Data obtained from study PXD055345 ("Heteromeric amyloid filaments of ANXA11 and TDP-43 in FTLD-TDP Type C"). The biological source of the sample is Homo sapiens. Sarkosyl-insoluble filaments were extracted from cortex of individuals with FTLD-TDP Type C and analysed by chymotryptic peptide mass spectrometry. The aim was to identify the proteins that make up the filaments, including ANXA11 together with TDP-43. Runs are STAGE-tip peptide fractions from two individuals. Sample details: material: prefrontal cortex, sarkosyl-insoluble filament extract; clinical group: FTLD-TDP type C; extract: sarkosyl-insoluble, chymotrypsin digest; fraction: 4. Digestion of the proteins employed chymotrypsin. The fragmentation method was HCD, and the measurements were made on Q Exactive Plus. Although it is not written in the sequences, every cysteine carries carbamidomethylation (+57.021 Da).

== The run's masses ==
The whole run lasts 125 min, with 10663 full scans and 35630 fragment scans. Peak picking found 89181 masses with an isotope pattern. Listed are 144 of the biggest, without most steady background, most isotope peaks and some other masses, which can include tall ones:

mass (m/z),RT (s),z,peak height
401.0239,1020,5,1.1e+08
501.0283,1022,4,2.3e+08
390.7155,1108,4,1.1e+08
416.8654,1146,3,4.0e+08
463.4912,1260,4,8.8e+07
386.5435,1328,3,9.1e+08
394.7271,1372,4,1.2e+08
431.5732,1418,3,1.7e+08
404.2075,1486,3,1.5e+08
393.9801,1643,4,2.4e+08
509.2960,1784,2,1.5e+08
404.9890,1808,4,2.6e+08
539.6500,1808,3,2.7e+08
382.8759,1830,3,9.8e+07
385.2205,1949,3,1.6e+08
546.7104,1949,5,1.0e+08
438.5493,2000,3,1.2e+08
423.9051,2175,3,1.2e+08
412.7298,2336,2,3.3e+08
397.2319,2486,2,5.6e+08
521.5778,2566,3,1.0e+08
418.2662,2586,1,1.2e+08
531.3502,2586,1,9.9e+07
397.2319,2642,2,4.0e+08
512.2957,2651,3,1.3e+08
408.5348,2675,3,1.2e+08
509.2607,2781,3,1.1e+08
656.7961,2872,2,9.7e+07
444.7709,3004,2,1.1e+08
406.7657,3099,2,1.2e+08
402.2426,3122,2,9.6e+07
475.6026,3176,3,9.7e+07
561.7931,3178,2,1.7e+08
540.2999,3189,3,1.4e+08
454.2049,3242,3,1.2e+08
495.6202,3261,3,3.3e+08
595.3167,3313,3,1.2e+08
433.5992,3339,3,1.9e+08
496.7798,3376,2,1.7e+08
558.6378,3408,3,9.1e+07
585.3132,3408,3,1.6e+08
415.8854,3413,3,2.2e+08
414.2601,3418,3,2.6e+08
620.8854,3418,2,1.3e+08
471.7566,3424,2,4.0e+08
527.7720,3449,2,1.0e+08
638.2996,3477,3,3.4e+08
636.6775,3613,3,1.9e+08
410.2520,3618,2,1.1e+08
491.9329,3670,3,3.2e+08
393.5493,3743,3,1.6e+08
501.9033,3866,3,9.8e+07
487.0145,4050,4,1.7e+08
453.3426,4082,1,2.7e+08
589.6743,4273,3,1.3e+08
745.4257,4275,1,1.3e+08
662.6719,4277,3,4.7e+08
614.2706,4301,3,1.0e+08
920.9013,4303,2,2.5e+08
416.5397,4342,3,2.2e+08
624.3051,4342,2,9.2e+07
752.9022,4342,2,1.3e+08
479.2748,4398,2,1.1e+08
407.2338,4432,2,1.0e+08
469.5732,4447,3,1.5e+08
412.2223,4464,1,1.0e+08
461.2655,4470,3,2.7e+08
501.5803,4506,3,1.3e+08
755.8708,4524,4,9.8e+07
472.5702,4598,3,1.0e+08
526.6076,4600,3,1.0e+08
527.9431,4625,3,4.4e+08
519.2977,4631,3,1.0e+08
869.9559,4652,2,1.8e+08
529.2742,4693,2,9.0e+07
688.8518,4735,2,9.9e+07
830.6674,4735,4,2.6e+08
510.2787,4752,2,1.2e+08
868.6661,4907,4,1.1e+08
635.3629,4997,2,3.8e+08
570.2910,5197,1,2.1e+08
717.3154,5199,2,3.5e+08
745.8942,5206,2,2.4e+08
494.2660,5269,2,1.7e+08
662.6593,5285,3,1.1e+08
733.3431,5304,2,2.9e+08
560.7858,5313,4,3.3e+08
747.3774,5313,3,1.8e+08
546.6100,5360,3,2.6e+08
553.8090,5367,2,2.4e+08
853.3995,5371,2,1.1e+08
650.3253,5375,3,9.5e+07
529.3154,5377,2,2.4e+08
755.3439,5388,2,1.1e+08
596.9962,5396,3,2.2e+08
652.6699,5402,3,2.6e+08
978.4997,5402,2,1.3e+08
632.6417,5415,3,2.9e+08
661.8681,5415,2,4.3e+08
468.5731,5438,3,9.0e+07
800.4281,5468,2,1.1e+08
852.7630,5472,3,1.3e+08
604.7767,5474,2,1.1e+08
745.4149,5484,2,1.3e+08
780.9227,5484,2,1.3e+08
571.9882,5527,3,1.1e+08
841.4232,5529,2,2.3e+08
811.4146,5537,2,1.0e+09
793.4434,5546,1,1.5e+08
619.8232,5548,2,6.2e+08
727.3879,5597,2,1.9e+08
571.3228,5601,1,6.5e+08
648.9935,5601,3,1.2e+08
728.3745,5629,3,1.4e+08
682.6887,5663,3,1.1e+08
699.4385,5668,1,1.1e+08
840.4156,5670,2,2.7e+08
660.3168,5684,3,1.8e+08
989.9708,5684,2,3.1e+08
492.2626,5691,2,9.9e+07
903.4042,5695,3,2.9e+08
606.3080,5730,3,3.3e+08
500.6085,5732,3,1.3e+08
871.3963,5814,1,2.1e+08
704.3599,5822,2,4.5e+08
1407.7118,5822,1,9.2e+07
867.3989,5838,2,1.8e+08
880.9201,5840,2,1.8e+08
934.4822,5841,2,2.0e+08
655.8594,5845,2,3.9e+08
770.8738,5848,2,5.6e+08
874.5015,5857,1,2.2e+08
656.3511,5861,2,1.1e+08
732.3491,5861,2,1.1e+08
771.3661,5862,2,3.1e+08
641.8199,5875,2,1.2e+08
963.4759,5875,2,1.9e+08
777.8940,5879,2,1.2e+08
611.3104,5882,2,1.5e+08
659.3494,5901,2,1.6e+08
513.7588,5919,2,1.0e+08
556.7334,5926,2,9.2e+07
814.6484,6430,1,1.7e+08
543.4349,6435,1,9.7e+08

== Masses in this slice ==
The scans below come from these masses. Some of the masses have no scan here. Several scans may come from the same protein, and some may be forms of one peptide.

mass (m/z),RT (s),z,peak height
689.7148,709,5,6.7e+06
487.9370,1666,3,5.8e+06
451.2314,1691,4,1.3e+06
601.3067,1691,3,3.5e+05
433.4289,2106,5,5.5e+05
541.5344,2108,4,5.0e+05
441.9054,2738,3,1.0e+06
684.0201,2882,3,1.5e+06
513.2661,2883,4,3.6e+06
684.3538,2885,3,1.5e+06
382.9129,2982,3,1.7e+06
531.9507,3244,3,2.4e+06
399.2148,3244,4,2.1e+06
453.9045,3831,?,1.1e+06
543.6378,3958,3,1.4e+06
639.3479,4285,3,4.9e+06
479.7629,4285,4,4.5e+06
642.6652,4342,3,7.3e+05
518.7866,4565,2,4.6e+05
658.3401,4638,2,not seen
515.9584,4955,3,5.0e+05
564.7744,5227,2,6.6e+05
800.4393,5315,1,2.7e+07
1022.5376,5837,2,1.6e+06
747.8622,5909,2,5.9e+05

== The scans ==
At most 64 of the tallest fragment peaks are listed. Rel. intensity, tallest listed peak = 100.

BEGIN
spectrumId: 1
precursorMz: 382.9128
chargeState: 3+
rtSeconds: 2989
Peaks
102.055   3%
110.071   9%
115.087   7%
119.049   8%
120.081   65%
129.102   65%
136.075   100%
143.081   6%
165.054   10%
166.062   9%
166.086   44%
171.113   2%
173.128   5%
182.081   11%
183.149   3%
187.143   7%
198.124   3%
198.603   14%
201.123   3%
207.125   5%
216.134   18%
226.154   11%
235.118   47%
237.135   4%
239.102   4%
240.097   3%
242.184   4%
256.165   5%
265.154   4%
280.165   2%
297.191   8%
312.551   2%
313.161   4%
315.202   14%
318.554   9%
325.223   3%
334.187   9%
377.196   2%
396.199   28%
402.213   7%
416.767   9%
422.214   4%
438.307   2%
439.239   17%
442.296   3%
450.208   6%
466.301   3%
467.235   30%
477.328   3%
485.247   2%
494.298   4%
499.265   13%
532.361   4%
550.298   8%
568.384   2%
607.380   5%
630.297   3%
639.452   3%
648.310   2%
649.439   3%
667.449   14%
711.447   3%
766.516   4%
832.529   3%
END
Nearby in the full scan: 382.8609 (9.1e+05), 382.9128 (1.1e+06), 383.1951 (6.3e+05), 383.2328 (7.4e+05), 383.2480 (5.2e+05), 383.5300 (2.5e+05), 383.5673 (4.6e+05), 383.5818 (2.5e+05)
Likeliest peptide: SKVPKLKTVF (99%)
Annotation:
120.081,immonium F
166.086,y(1)
198.124,b(2)-H2O
216.134,b(2)
265.154,y(2)
297.191,b(3)-H2O
315.202,b(3)
325.223,internal KVP
416.767,y(7) 2+
438.307,internal VPKL
466.301,y(8) 2+
494.298,y(4)
568.384,internal PKLKT
607.380,y(5)
667.449,internal PKLKTV
832.529,y(7)

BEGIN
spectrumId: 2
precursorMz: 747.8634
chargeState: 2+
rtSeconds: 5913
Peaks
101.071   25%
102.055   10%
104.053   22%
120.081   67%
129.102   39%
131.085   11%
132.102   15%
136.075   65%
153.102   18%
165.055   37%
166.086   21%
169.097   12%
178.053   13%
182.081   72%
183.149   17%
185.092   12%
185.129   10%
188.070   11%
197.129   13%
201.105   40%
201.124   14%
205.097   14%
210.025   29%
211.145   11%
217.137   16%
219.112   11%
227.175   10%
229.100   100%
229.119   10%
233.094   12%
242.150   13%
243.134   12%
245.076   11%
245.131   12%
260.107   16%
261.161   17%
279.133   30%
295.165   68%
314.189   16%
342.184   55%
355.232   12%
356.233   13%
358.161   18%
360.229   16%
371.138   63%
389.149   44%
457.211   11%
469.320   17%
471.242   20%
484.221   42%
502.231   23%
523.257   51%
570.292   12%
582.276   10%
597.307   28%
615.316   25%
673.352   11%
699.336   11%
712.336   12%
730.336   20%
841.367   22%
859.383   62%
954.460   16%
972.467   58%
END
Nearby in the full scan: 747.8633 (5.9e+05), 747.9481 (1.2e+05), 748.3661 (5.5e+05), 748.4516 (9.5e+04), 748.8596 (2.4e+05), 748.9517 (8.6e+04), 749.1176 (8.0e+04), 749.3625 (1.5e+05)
Likeliest peptide: EMQLLDELPMIY (99%)
Annotation:
101.071,immonium Q
102.055,a(1)
104.053,immonium M
136.075,immonium Y
182.081,y(1)
183.149,internal LP-CO
201.105,internal PM-CO
201.124,internal LD-CO
211.145,internal LP
217.137,internal MI-CO
227.175,internal LL
229.100,internal PM
229.119,internal LD
233.094,a(2)
242.150,internal QL
243.134,internal EL
245.076,internal DE
245.131,internal MI
260.107,internal MQ
295.165,y(2)
342.184,internal LPM
355.232,internal QLL
358.161,internal LDE
371.138,b(3)-H2O
389.149,b(3)
471.242,internal LLDE
484.221,b(4)-H2O
502.231,b(4)
523.257,y(4)
597.307,b(5)-H2O
615.316,b(5)
712.336,b(6)-H2O
730.336,b(6)
841.367,b(7)-H2O
859.383,b(7)
954.460,b(8)-H2O
972.467,b(8)

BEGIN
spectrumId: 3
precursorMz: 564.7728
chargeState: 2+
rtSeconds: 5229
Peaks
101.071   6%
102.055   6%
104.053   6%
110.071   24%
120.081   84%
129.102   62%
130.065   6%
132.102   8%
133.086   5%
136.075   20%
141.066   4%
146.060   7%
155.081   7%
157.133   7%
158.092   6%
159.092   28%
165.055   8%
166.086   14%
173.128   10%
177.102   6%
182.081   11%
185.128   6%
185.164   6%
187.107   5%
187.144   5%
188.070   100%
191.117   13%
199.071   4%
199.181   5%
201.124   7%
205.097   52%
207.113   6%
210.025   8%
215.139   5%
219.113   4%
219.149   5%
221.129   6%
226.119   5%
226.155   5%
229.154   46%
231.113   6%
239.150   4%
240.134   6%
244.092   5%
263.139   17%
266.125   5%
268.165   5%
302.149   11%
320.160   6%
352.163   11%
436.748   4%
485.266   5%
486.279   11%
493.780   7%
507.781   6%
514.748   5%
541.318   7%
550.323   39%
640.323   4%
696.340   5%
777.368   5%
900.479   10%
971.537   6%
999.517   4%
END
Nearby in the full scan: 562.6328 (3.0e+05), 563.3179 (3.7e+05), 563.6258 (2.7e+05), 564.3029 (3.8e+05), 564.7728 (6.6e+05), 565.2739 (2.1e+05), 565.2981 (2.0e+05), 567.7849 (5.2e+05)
Likeliest peptide: LDKMTTSFW (50%) or none of these (50%)
Annotation:
104.053,immonium M
120.081,immonium F
159.092,immonium W
201.124,a(2)
205.097,y(1)
352.163,y(2)
777.368,b(7)

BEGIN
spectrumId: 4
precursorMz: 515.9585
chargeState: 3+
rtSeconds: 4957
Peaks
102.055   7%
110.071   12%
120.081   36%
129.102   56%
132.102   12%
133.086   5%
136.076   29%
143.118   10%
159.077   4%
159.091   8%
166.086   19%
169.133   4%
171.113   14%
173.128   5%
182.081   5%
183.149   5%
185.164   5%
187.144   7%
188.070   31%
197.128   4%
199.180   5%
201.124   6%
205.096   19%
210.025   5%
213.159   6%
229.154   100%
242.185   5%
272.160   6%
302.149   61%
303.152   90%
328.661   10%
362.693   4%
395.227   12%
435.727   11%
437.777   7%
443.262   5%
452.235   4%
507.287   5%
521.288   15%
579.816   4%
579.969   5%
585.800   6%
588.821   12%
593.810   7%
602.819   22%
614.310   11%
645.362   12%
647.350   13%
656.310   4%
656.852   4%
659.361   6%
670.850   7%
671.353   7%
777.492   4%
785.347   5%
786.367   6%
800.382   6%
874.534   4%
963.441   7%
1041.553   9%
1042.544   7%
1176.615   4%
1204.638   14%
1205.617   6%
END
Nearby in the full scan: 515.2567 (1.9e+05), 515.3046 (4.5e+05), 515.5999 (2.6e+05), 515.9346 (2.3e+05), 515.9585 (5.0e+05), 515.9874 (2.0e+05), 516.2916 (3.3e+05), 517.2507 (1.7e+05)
Likeliest peptide: LKTNREGLEYIPL (90%)
Annotation:
102.055,immonium E
132.102,y(1)
136.076,immonium Y
229.154,y(2)
242.185,b(2)
521.288,b(9) 2+
593.810,b(10)-H2O 2+
602.819,b(10) 2+
659.361,b(11) 2+
1204.638,b(10)

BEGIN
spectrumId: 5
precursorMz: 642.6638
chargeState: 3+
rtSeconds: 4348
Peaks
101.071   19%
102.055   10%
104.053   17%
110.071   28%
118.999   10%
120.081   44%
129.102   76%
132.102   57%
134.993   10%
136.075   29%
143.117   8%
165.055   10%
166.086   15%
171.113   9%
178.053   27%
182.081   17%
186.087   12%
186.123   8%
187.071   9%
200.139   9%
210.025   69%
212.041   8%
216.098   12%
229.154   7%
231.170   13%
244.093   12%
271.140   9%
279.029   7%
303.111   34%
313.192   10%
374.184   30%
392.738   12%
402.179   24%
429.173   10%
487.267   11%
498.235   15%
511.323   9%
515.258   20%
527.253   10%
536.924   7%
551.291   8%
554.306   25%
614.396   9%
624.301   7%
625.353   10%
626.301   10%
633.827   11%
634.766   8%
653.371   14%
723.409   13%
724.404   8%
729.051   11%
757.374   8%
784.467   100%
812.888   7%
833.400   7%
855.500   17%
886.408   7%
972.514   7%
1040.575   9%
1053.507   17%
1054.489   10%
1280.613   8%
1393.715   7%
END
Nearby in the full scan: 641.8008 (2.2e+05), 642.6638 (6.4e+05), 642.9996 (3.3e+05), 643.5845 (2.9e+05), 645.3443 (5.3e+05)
Likeliest peptide: MGNVLQGGEGQAPTRQAVL (99%)
Annotation:
101.071,immonium Q
102.055,immonium E
104.053,immonium M
132.102,y(1)
231.170,y(2)
244.093,internal GGE
271.140,internal GNV
303.111,b(3)
374.184,a(4)
392.738,y(7) 2+
402.179,b(4)
487.267,a(5)
498.235,b(5)-NH3
515.258,b(5)
554.306,internal PTRQA
626.301,b(6)-NH3
633.827,y(13)-NH3 2+
653.371,internal PTRQAV
757.374,b(8)
784.467,y(7)
812.888,b(16) 2+
855.500,y(8)
886.408,b(9)
1040.575,y(10)
1393.715,y(14)-H2O

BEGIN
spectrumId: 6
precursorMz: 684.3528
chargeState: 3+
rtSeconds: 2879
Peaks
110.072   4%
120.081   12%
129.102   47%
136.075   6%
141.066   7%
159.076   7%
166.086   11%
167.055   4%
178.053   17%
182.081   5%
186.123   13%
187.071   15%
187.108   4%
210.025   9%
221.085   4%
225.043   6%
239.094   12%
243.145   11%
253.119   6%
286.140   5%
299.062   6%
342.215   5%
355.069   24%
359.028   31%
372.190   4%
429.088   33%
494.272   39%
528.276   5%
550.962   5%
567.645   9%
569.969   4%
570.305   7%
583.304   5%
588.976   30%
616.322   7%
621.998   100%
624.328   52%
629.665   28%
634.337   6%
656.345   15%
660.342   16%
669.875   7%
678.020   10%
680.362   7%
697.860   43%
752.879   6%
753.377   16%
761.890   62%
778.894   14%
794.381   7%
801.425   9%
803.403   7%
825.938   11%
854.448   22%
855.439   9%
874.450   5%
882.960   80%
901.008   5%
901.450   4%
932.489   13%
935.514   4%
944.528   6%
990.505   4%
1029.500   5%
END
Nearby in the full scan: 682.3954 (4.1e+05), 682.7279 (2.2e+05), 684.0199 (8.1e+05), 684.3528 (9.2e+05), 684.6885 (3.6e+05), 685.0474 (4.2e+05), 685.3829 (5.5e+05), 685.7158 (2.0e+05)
Likeliest peptide: ADVGGKQFPVTRGQDVGRY at M+1 (99%)
Annotation:
120.081,immonium F
136.075,immonium Y
159.076,a(2)
182.081,y(1)
186.123,internal GK
187.071,b(2)
243.145,internal GGK
286.140,b(3)
342.215,internal VGGK
494.272,y(4)
528.276,b(6)
588.976,y(16) 3+
621.998,y(17) 3+
624.328,y(11) 2+
660.342,y(18) 3+
678.020,parent-H2O 3+
697.860,y(12) 2+
752.879,y(13)-H2O 2+
753.377,y(13)-NH3 2+
761.890,y(13) 2+
778.894,b(15) 2+
794.381,y(7)
803.403,b(8)
825.938,y(14) 2+
854.448,y(15) 2+
874.450,y(16)-NH3 2+
882.960,y(16) 2+
932.489,y(17) 2+

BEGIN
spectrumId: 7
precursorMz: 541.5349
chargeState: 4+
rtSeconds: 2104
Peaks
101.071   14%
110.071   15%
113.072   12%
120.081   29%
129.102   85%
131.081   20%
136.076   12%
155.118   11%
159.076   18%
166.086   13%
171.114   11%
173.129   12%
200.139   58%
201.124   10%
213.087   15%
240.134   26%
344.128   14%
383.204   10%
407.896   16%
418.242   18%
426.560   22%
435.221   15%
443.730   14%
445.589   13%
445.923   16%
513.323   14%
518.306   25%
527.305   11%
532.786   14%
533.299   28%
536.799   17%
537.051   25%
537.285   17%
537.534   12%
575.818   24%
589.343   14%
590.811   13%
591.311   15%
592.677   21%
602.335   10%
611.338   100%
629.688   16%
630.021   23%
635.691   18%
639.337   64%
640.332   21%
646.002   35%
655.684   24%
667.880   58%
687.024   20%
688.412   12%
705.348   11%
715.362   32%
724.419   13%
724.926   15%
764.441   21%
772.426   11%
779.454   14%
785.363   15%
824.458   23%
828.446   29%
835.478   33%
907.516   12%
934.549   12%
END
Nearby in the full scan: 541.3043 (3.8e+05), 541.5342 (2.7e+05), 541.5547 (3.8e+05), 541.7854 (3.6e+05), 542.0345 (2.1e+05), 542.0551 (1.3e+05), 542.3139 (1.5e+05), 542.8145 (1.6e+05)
Likeliest peptide: NIMREKNPDMVAGEKRKF (99%)
Annotation:
120.081,immonium F
166.086,y(1)
200.139,a(2)
344.128,internal PDM
418.242,y(7) 2+
426.560,y(11) 3+
435.221,b(7)-NH3 2+
443.730,b(7) 2+
533.299,y(9) 2+
537.285,parent-NH3 4+
537.534,parent-NH3 4+ 13C
590.811,y(10) 2+
591.311,y(10) 2+ 13C
639.337,y(11) 2+
646.002,y(16) 3+
764.441,y(6)
835.478,y(7)
934.549,y(8)
Probably mixed in: GTVEKAEIIADKQSGKKRGF (4+), giving b(2) 159.076, b(7) 715.362, y(7) 779.454, b(8) 828.446, y(8) 907.516

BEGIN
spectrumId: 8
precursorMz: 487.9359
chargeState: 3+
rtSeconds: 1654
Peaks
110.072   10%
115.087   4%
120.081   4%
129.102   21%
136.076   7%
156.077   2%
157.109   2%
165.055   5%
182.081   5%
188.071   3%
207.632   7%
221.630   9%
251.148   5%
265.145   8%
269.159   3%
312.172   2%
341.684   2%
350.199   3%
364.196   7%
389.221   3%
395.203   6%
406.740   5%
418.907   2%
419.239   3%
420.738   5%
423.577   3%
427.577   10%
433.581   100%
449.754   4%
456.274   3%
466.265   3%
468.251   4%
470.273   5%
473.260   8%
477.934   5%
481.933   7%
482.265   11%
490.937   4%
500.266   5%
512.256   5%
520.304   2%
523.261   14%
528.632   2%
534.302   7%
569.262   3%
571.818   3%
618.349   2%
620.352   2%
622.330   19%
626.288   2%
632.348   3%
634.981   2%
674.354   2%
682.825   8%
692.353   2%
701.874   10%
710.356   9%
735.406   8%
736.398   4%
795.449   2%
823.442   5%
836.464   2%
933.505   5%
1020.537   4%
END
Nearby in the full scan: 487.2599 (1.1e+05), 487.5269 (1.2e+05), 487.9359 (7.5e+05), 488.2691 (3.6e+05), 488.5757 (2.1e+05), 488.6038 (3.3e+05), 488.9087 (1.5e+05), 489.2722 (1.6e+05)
Likeliest peptide: RRESPTIVQGRY (99%)
Annotation:
136.076,immonium Y
157.109,b(2) 2+
182.081,y(1)
221.630,b(3) 2+
265.145,b(4) 2+
364.196,b(6) 2+
395.203,y(3)
420.738,b(7) 2+
470.273,b(8) 2+
481.933,parent-H2O 3+
482.265,parent-H2O 3+ 13C
512.256,b(4)-NH3
523.261,y(4)
534.302,b(9) 2+
622.330,y(5)
632.348,b(11)-NH3 2+
710.356,b(6)-NH3
823.442,b(7)-NH3
836.464,y(7)
933.505,y(8)
1020.537,y(9)

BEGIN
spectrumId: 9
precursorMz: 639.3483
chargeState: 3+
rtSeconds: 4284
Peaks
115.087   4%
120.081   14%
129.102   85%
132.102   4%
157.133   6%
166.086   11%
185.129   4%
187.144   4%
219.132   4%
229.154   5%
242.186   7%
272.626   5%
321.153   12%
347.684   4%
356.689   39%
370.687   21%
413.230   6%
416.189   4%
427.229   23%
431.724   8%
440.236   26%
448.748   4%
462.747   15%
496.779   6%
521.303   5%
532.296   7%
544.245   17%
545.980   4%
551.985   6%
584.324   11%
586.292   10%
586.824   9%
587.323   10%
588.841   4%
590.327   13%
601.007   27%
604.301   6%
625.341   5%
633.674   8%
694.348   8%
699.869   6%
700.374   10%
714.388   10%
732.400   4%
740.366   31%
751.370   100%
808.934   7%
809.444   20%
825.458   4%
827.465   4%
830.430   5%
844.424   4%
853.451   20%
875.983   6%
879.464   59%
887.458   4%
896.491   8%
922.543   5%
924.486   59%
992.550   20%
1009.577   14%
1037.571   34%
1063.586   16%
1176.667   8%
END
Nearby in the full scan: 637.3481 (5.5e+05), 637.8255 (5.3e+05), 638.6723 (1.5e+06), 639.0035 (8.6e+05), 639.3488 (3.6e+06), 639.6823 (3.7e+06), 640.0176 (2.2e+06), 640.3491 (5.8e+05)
Likeliest peptide: DGSRQPVLAIKGARVSDF (99%)
Annotation:
120.081,immonium F
157.133,internal LA-CO
166.086,y(1)
185.129,internal LA
242.186,internal IK
272.626,b(5) 2+
321.153,b(6) 2+
370.687,b(7) 2+
416.189,b(4)
427.229,b(8) 2+
431.724,y(8)-NH3 2+
440.236,y(8) 2+
462.747,b(9) 2+
496.779,y(9) 2+
532.296,y(10) 2+
544.245,b(5)
588.841,y(11) 2+
601.007,y(17) 3+
633.674,parent-NH3 3+
694.348,y(6)
740.366,b(7)
751.370,y(7)
825.458,a(8)
853.451,b(8)
875.983,b(17) 2+
879.464,y(8)
896.491,a(9)
924.486,b(9)
992.550,y(9)
1009.577,a(10)
1037.571,b(10)
1063.586,y(10)
1176.667,y(11)

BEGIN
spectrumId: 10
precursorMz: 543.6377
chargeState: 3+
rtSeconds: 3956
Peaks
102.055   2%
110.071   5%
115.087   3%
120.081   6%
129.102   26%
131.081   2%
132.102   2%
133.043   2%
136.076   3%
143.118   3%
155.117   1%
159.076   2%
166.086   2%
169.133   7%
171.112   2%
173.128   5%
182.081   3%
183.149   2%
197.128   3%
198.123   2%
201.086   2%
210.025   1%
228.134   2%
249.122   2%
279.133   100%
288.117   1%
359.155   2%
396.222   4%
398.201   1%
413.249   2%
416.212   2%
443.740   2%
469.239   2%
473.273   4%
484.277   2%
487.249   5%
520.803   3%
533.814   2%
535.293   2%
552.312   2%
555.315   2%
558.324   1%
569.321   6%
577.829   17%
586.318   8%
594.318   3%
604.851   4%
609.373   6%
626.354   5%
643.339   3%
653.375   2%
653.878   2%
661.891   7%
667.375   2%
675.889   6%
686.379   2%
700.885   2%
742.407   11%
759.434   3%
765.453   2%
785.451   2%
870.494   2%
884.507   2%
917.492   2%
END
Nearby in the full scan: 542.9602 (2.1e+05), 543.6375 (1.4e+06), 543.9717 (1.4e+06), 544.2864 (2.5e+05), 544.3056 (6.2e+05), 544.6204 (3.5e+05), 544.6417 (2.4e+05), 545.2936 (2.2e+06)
Likeliest peptide: KSAEAVGVKIGNPVPY (99%)
Annotation:
102.055,immonium E
131.081,internal SA-CO
136.076,immonium Y
143.118,internal AV-CO
159.076,internal SA
169.133,internal PV-CO
171.112,internal AV
182.081,y(1)
197.128,internal PV
198.123,b(2)-H2O
201.086,internal AE
228.134,internal AVG
279.133,y(2)
288.117,internal SAE
359.155,internal SAEA
398.201,b(4)-H2O
413.249,internal KIGN
416.212,b(4)
469.239,b(5)-H2O
487.249,b(5)
520.803,b(11) 2+
558.324,a(6)
577.829,b(12) 2+
586.318,b(6)
626.354,b(13) 2+
643.339,b(7)
667.375,b(14)-NH3 2+
675.889,b(14) 2+
742.407,b(8)
870.494,b(9)

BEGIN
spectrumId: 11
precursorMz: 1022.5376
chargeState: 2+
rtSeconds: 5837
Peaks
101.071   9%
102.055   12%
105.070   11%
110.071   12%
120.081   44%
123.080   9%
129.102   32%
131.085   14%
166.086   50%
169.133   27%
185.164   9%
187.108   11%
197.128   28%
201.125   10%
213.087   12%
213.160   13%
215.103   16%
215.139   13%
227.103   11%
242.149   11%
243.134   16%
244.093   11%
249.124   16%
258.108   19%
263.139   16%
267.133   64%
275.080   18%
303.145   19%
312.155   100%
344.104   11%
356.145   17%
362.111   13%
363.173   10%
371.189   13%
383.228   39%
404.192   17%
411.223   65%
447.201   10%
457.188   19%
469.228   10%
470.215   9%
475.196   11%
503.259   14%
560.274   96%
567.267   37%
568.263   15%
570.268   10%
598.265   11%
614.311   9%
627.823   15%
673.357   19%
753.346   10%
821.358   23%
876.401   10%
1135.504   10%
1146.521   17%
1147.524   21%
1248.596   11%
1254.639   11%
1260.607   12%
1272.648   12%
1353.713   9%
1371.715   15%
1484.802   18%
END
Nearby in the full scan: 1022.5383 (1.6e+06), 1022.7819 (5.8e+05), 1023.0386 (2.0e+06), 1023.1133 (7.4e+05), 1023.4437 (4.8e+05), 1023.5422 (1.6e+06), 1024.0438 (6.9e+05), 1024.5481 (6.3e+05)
Likeliest peptide: VILAKGAEEMETVIPVDVM (90%)
Annotation:
102.055,immonium E
185.164,a(2)
213.160,b(2)
249.124,y(2)
560.274,y(5)
627.823,b(12)-H2O 2+
673.357,y(6)
1254.639,b(12)-H2O
1272.648,b(12)
1353.713,b(13)-H2O
1371.715,b(13)
1484.802,b(14)

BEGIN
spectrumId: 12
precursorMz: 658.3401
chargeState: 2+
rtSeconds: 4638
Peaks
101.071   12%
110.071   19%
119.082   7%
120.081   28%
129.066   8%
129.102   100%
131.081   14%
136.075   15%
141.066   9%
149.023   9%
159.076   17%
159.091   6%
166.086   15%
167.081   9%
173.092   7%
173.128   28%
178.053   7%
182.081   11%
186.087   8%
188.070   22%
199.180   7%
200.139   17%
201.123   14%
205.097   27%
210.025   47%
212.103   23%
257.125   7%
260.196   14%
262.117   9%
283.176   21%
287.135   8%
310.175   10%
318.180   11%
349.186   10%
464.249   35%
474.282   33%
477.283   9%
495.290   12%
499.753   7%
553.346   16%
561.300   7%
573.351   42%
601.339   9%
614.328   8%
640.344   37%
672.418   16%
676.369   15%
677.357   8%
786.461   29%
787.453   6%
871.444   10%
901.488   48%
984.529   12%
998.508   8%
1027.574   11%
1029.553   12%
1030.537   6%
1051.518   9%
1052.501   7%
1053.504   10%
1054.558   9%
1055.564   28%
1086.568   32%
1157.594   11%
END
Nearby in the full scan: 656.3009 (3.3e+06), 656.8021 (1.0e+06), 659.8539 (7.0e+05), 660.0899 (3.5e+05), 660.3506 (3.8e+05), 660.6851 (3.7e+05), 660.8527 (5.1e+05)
Likeliest peptide: ASAGQDNVVRIW (99%)
Annotation:
101.071,immonium Q
131.081,a(2)
141.066,b(2)-H2O
159.076,b(2)
159.091,immonium W
205.097,y(1)
212.103,b(3)-H2O
257.125,internal AGQ
287.135,b(4)
318.180,y(2)
474.282,y(3)
499.753,b(10) 2+
573.351,y(4)
672.418,y(5)
786.461,y(6)
901.488,y(7)
998.508,b(10)
1029.553,y(8)
1086.568,y(9)
1157.594,y(10)

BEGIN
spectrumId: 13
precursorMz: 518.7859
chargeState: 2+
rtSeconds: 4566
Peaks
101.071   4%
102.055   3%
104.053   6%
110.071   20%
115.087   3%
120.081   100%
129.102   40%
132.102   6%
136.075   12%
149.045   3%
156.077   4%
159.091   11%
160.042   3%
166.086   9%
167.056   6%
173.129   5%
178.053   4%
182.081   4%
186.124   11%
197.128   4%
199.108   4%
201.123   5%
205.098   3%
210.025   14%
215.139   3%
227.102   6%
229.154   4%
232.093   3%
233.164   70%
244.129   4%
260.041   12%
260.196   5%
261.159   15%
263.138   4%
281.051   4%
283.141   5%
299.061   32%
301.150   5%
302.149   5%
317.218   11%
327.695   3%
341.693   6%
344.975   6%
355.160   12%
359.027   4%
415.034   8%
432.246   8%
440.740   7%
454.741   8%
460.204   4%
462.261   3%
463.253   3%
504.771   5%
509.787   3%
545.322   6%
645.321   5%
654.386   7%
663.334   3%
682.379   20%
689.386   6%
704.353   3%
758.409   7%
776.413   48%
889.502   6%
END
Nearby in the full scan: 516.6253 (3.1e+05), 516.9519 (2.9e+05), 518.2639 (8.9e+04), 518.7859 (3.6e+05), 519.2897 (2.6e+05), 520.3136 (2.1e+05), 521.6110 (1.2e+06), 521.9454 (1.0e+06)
Likeliest peptide: FLSGSLDGKL (99%)
Annotation:
120.081,immonium F
132.102,y(1)
173.129,internal LS-CO
186.124,internal GK
201.123,internal LS
232.093,internal SGS
233.164,a(2)
260.196,y(2)
261.159,b(2)
301.150,internal DGK
317.218,y(3)
432.246,y(4)
509.787,parent-H2O 2+
545.322,y(5)
689.386,y(7)
758.409,y(8)-H2O
776.413,y(8)
889.502,y(9)

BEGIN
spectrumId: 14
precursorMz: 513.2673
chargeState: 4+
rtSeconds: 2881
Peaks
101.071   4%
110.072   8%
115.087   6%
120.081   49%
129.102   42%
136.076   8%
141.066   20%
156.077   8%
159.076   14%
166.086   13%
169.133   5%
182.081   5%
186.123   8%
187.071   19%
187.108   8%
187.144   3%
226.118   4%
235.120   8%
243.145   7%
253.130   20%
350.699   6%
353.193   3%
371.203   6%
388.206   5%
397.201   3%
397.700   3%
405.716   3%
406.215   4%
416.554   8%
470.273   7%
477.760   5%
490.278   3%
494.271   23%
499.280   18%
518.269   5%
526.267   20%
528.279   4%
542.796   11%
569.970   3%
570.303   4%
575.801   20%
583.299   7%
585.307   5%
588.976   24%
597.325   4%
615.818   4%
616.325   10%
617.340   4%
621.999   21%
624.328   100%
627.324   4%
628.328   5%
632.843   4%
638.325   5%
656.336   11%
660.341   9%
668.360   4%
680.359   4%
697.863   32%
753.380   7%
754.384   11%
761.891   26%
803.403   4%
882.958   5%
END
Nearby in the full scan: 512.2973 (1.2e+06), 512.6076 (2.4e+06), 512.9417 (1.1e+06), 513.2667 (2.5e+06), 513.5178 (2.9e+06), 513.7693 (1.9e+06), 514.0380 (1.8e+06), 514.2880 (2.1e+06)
Likeliest peptide: ADVGGKQFPVTRGQDVGRY (99%)
Annotation:
101.071,immonium Q
120.081,immonium F
136.076,immonium Y
159.076,a(2)
182.081,y(1)
186.123,internal GK
187.071,b(2)
243.145,internal GGK
371.203,internal GGKQ
416.554,y(11) 3+
494.271,y(4)
526.267,y(9) 2+
528.279,b(6)
569.970,y(15) 3+
570.303,y(15) 3+ 13C
575.801,y(10) 2+
588.976,y(16) 3+
615.818,y(11)-NH3 2+
621.999,y(17) 3+
624.328,y(11) 2+
638.325,b(7)-H2O
656.336,b(7)
660.341,y(18) 3+
697.863,y(12) 2+
753.380,y(13)-NH3 2+
761.891,y(13) 2+
803.403,b(8)
882.958,y(16) 2+

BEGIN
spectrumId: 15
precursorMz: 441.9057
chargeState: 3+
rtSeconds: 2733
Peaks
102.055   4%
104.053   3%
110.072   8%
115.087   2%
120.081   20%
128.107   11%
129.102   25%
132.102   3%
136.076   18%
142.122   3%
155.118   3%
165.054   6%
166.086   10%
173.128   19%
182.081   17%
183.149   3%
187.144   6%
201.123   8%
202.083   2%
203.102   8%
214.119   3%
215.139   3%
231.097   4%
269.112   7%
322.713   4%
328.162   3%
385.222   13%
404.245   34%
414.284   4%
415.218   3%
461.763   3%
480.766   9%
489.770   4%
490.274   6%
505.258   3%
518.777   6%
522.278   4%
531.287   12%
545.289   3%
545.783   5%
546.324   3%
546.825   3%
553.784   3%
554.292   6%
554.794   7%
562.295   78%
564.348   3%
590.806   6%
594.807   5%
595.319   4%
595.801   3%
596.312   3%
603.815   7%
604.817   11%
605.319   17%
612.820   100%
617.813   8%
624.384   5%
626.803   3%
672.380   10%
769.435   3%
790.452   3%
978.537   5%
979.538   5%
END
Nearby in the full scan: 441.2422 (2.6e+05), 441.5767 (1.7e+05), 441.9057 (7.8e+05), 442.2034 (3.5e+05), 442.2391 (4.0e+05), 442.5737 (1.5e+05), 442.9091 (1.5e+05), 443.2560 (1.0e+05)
Likeliest peptide: VTSNDSRIRLY (99%)
Annotation:
136.076,immonium Y
173.128,a(2)
182.081,y(1)
201.123,b(2)
202.083,internal SN
404.245,y(6) 2+
461.763,y(7) 2+
518.777,y(8) 2+
553.784,y(9)-NH3 2+
562.295,y(9) 2+
564.348,y(4)
603.815,y(10)-H2O 2+
612.820,y(10) 2+
790.452,y(6)-NH3

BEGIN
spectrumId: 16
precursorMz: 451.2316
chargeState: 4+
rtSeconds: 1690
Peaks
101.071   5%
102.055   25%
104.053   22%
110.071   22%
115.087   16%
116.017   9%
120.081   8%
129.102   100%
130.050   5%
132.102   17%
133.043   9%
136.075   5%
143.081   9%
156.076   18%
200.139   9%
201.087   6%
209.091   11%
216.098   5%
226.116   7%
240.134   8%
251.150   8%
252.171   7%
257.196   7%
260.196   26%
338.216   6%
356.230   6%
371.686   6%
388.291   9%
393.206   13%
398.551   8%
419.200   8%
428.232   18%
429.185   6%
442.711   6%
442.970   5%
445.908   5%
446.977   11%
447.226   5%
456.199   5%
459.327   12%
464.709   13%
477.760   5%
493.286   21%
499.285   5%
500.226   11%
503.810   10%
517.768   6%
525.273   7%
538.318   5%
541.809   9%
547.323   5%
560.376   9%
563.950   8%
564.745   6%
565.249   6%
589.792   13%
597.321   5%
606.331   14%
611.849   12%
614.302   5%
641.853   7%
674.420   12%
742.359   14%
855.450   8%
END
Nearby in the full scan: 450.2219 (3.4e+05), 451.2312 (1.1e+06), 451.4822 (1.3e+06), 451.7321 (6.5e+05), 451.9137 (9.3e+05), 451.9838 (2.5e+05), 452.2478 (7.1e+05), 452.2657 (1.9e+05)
Likeliest peptide: NKIHMGSCAENTAKKL (99%)
Annotation:
102.055,immonium E
104.053,immonium M
110.071,immonium H
132.102,y(1)
133.043,immonium C(cam)
226.116,b(2)-NH3
260.196,y(2)
338.216,b(3)-H2O
356.230,b(3)
388.291,y(3)
446.977,parent-NH3 4+
447.226,parent-NH3 4+ 13C
456.199,b(8)-NH3 2+
459.327,y(4)
464.709,b(8) 2+
493.286,b(4)
500.226,b(9) 2+
517.768,y(9) 2+
560.376,y(5)
564.745,b(10) 2+
565.249,b(10) 2+ 13C
589.792,y(11) 2+
674.420,y(6)

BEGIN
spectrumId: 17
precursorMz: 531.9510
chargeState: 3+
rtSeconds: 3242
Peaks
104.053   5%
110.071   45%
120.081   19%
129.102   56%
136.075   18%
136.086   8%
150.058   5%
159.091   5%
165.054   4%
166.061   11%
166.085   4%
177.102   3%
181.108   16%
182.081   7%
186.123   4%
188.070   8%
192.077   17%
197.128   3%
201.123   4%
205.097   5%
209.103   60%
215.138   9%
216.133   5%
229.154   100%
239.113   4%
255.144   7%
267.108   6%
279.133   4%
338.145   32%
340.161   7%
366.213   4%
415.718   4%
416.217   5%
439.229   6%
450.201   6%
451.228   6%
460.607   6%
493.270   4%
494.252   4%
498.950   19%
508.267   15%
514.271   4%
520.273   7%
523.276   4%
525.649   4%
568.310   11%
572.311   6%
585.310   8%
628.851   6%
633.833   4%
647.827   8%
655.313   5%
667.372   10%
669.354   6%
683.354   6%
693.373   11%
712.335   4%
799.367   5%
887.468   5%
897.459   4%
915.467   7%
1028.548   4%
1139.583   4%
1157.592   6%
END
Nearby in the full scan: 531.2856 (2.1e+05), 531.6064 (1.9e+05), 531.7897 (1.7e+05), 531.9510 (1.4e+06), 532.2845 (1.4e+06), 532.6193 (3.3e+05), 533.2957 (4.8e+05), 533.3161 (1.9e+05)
Likeliest peptide: AHEIGFGSKVTTHPL (99%)
Annotation:
110.071,immonium H
120.081,immonium F
177.102,internal GF-CO
181.108,a(2)
201.123,internal VT
205.097,internal GF
209.103,b(2)
216.133,internal SK
229.154,y(2)
239.113,internal TH
267.108,internal HE
338.145,b(3)
340.161,internal TTH
366.213,y(3)
439.229,internal VTTH
451.228,b(4)
508.267,y(14) 3+
568.310,y(5)
572.311,y(11) 2+
628.851,y(12) 2+
655.313,b(6)
667.372,y(6)
683.354,b(13) 2+
693.373,y(13) 2+
712.335,b(7)
799.367,b(8)

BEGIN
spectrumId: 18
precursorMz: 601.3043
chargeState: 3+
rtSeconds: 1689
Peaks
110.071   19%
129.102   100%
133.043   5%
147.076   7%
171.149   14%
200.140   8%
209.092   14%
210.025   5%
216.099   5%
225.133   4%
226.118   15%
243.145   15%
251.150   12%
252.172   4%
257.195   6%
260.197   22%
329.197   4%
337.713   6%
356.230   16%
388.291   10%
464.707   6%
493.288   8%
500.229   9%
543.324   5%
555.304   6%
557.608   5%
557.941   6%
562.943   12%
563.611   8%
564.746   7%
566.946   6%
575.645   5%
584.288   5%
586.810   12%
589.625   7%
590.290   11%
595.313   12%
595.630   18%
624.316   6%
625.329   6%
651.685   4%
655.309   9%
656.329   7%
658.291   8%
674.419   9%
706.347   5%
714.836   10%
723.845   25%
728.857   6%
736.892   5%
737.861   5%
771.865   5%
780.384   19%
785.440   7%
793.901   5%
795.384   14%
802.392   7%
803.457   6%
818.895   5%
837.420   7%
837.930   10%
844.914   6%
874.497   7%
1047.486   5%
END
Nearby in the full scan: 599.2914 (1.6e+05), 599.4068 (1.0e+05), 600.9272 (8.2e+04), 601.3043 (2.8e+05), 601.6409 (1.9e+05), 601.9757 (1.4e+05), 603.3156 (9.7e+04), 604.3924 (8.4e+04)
Same neutral mass as scan 16, in a different charge state and at about the same time. The peaks in common include that scan's b(3), b(4), b(8) 2+, b(9) 2+, b(10) 2+, y(2), y(3) and y(6).
Likeliest peptide: NKIHMGSCAENTAKKL (98%)
Annotation:
110.071,immonium H
133.043,immonium C(cam)
200.140,internal AK
216.099,internal NT
225.133,b(2)-H2O
226.118,b(2)-NH3
243.145,b(2)
251.150,internal IH
257.195,internal KK
260.197,y(2)
329.197,y(6)-NH3 2+
337.713,y(6) 2+
356.230,b(3)
388.291,y(3)
464.707,b(8) 2+
493.288,b(4)
500.229,b(9) 2+
564.746,b(10) 2+
595.313,parent-H2O 3+
595.630,parent-NH3 3+
655.309,y(12) 2+
674.419,y(6)
714.836,y(13)-H2O 2+
723.845,y(13) 2+
771.865,b(14) 2+
780.384,y(14) 2+
785.440,y(7)-H2O
803.457,y(7)
874.497,y(8)

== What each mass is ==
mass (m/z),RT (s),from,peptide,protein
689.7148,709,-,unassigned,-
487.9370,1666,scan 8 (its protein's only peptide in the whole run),RRESPTIVQGRY,HARS2 (rests on one peptide)
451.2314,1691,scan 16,NKIHMGSCAENTAKKL,ACAT1
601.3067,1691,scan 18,NKIHMGSCAENTAKKL,ACAT1
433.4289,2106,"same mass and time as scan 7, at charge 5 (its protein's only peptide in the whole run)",NIMREKNPDMVAGEKRKF,EIF2S2 (rests on one peptide)
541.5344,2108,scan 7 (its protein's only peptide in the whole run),NIMREKNPDMVAGEKRKF,EIF2S2 (rests on one peptide)
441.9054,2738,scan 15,VTSNDSRIRLY,WDR44
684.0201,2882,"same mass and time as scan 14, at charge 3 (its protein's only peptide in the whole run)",ADVGGKQFPVTRGQDVGRY,SSR4 (rests on one peptide)
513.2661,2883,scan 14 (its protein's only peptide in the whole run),ADVGGKQFPVTRGQDVGRY,SSR4 (rests on one peptide)
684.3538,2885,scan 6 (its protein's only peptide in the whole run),ADVGGKQFPVTRGQDVGRY at M+1,SSR4 (rests on one peptide)
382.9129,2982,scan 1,SKVPKLKTVF,ACAT1
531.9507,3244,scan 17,AHEIGFGSKVTTHPL,PARK7
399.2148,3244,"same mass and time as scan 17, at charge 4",AHEIGFGSKVTTHPL,PARK7
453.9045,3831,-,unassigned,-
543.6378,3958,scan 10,KSAEAVGVKIGNPVPY,RPA1
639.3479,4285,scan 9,DGSRQPVLAIKGARVSDF,RPA1
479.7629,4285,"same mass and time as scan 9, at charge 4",DGSRQPVLAIKGARVSDF,RPA1
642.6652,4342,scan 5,MGNVLQGGEGQAPTRQAVL,ACAT1
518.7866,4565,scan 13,FLSGSLDGKL,WDR44
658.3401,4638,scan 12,ASAGQDNVVRIW,WDR44
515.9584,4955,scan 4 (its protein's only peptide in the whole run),LKTNREGLEYIPL,DHCR24 (rests on one peptide)
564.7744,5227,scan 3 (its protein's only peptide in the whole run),LDKMTTSFW (only a guess),"MRPL35, if the peptide is right (rests on one peptide)"
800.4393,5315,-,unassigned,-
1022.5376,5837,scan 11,VILAKGAEEMETVIPVDVM,PARK7
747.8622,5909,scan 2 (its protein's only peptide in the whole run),EMQLLDELPMIY,ACER3 (rests on one peptide)

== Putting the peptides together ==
- Scans 1, 5, 16 and 18: 3 peptides of Acetyl-CoA acetyltransferase, mitochondrial (ACAT1, P24752). These scans cover residues 91-109, 189-204 and 262-271 of its 427 residues.
- Scans 9 and 10: 2 peptides of Replication protein A 70 kDa DNA-binding subunit (RPA1, P27694). These scans cover residues 103-118 and 369-386 of its 616 residues.
- Scans 11 and 17: 2 peptides of Parkinson disease protein 7 (PARK7, Q99497). These scans cover residues 8-26 and 114-128 of its 189 residues.
- Scans 12, 13 and 15: 3 peptides of WD repeat-containing protein 44 (WDR44, Q5JSH3). These scans cover residues 527-538, 663-672 and 759-769 of its 913 residues.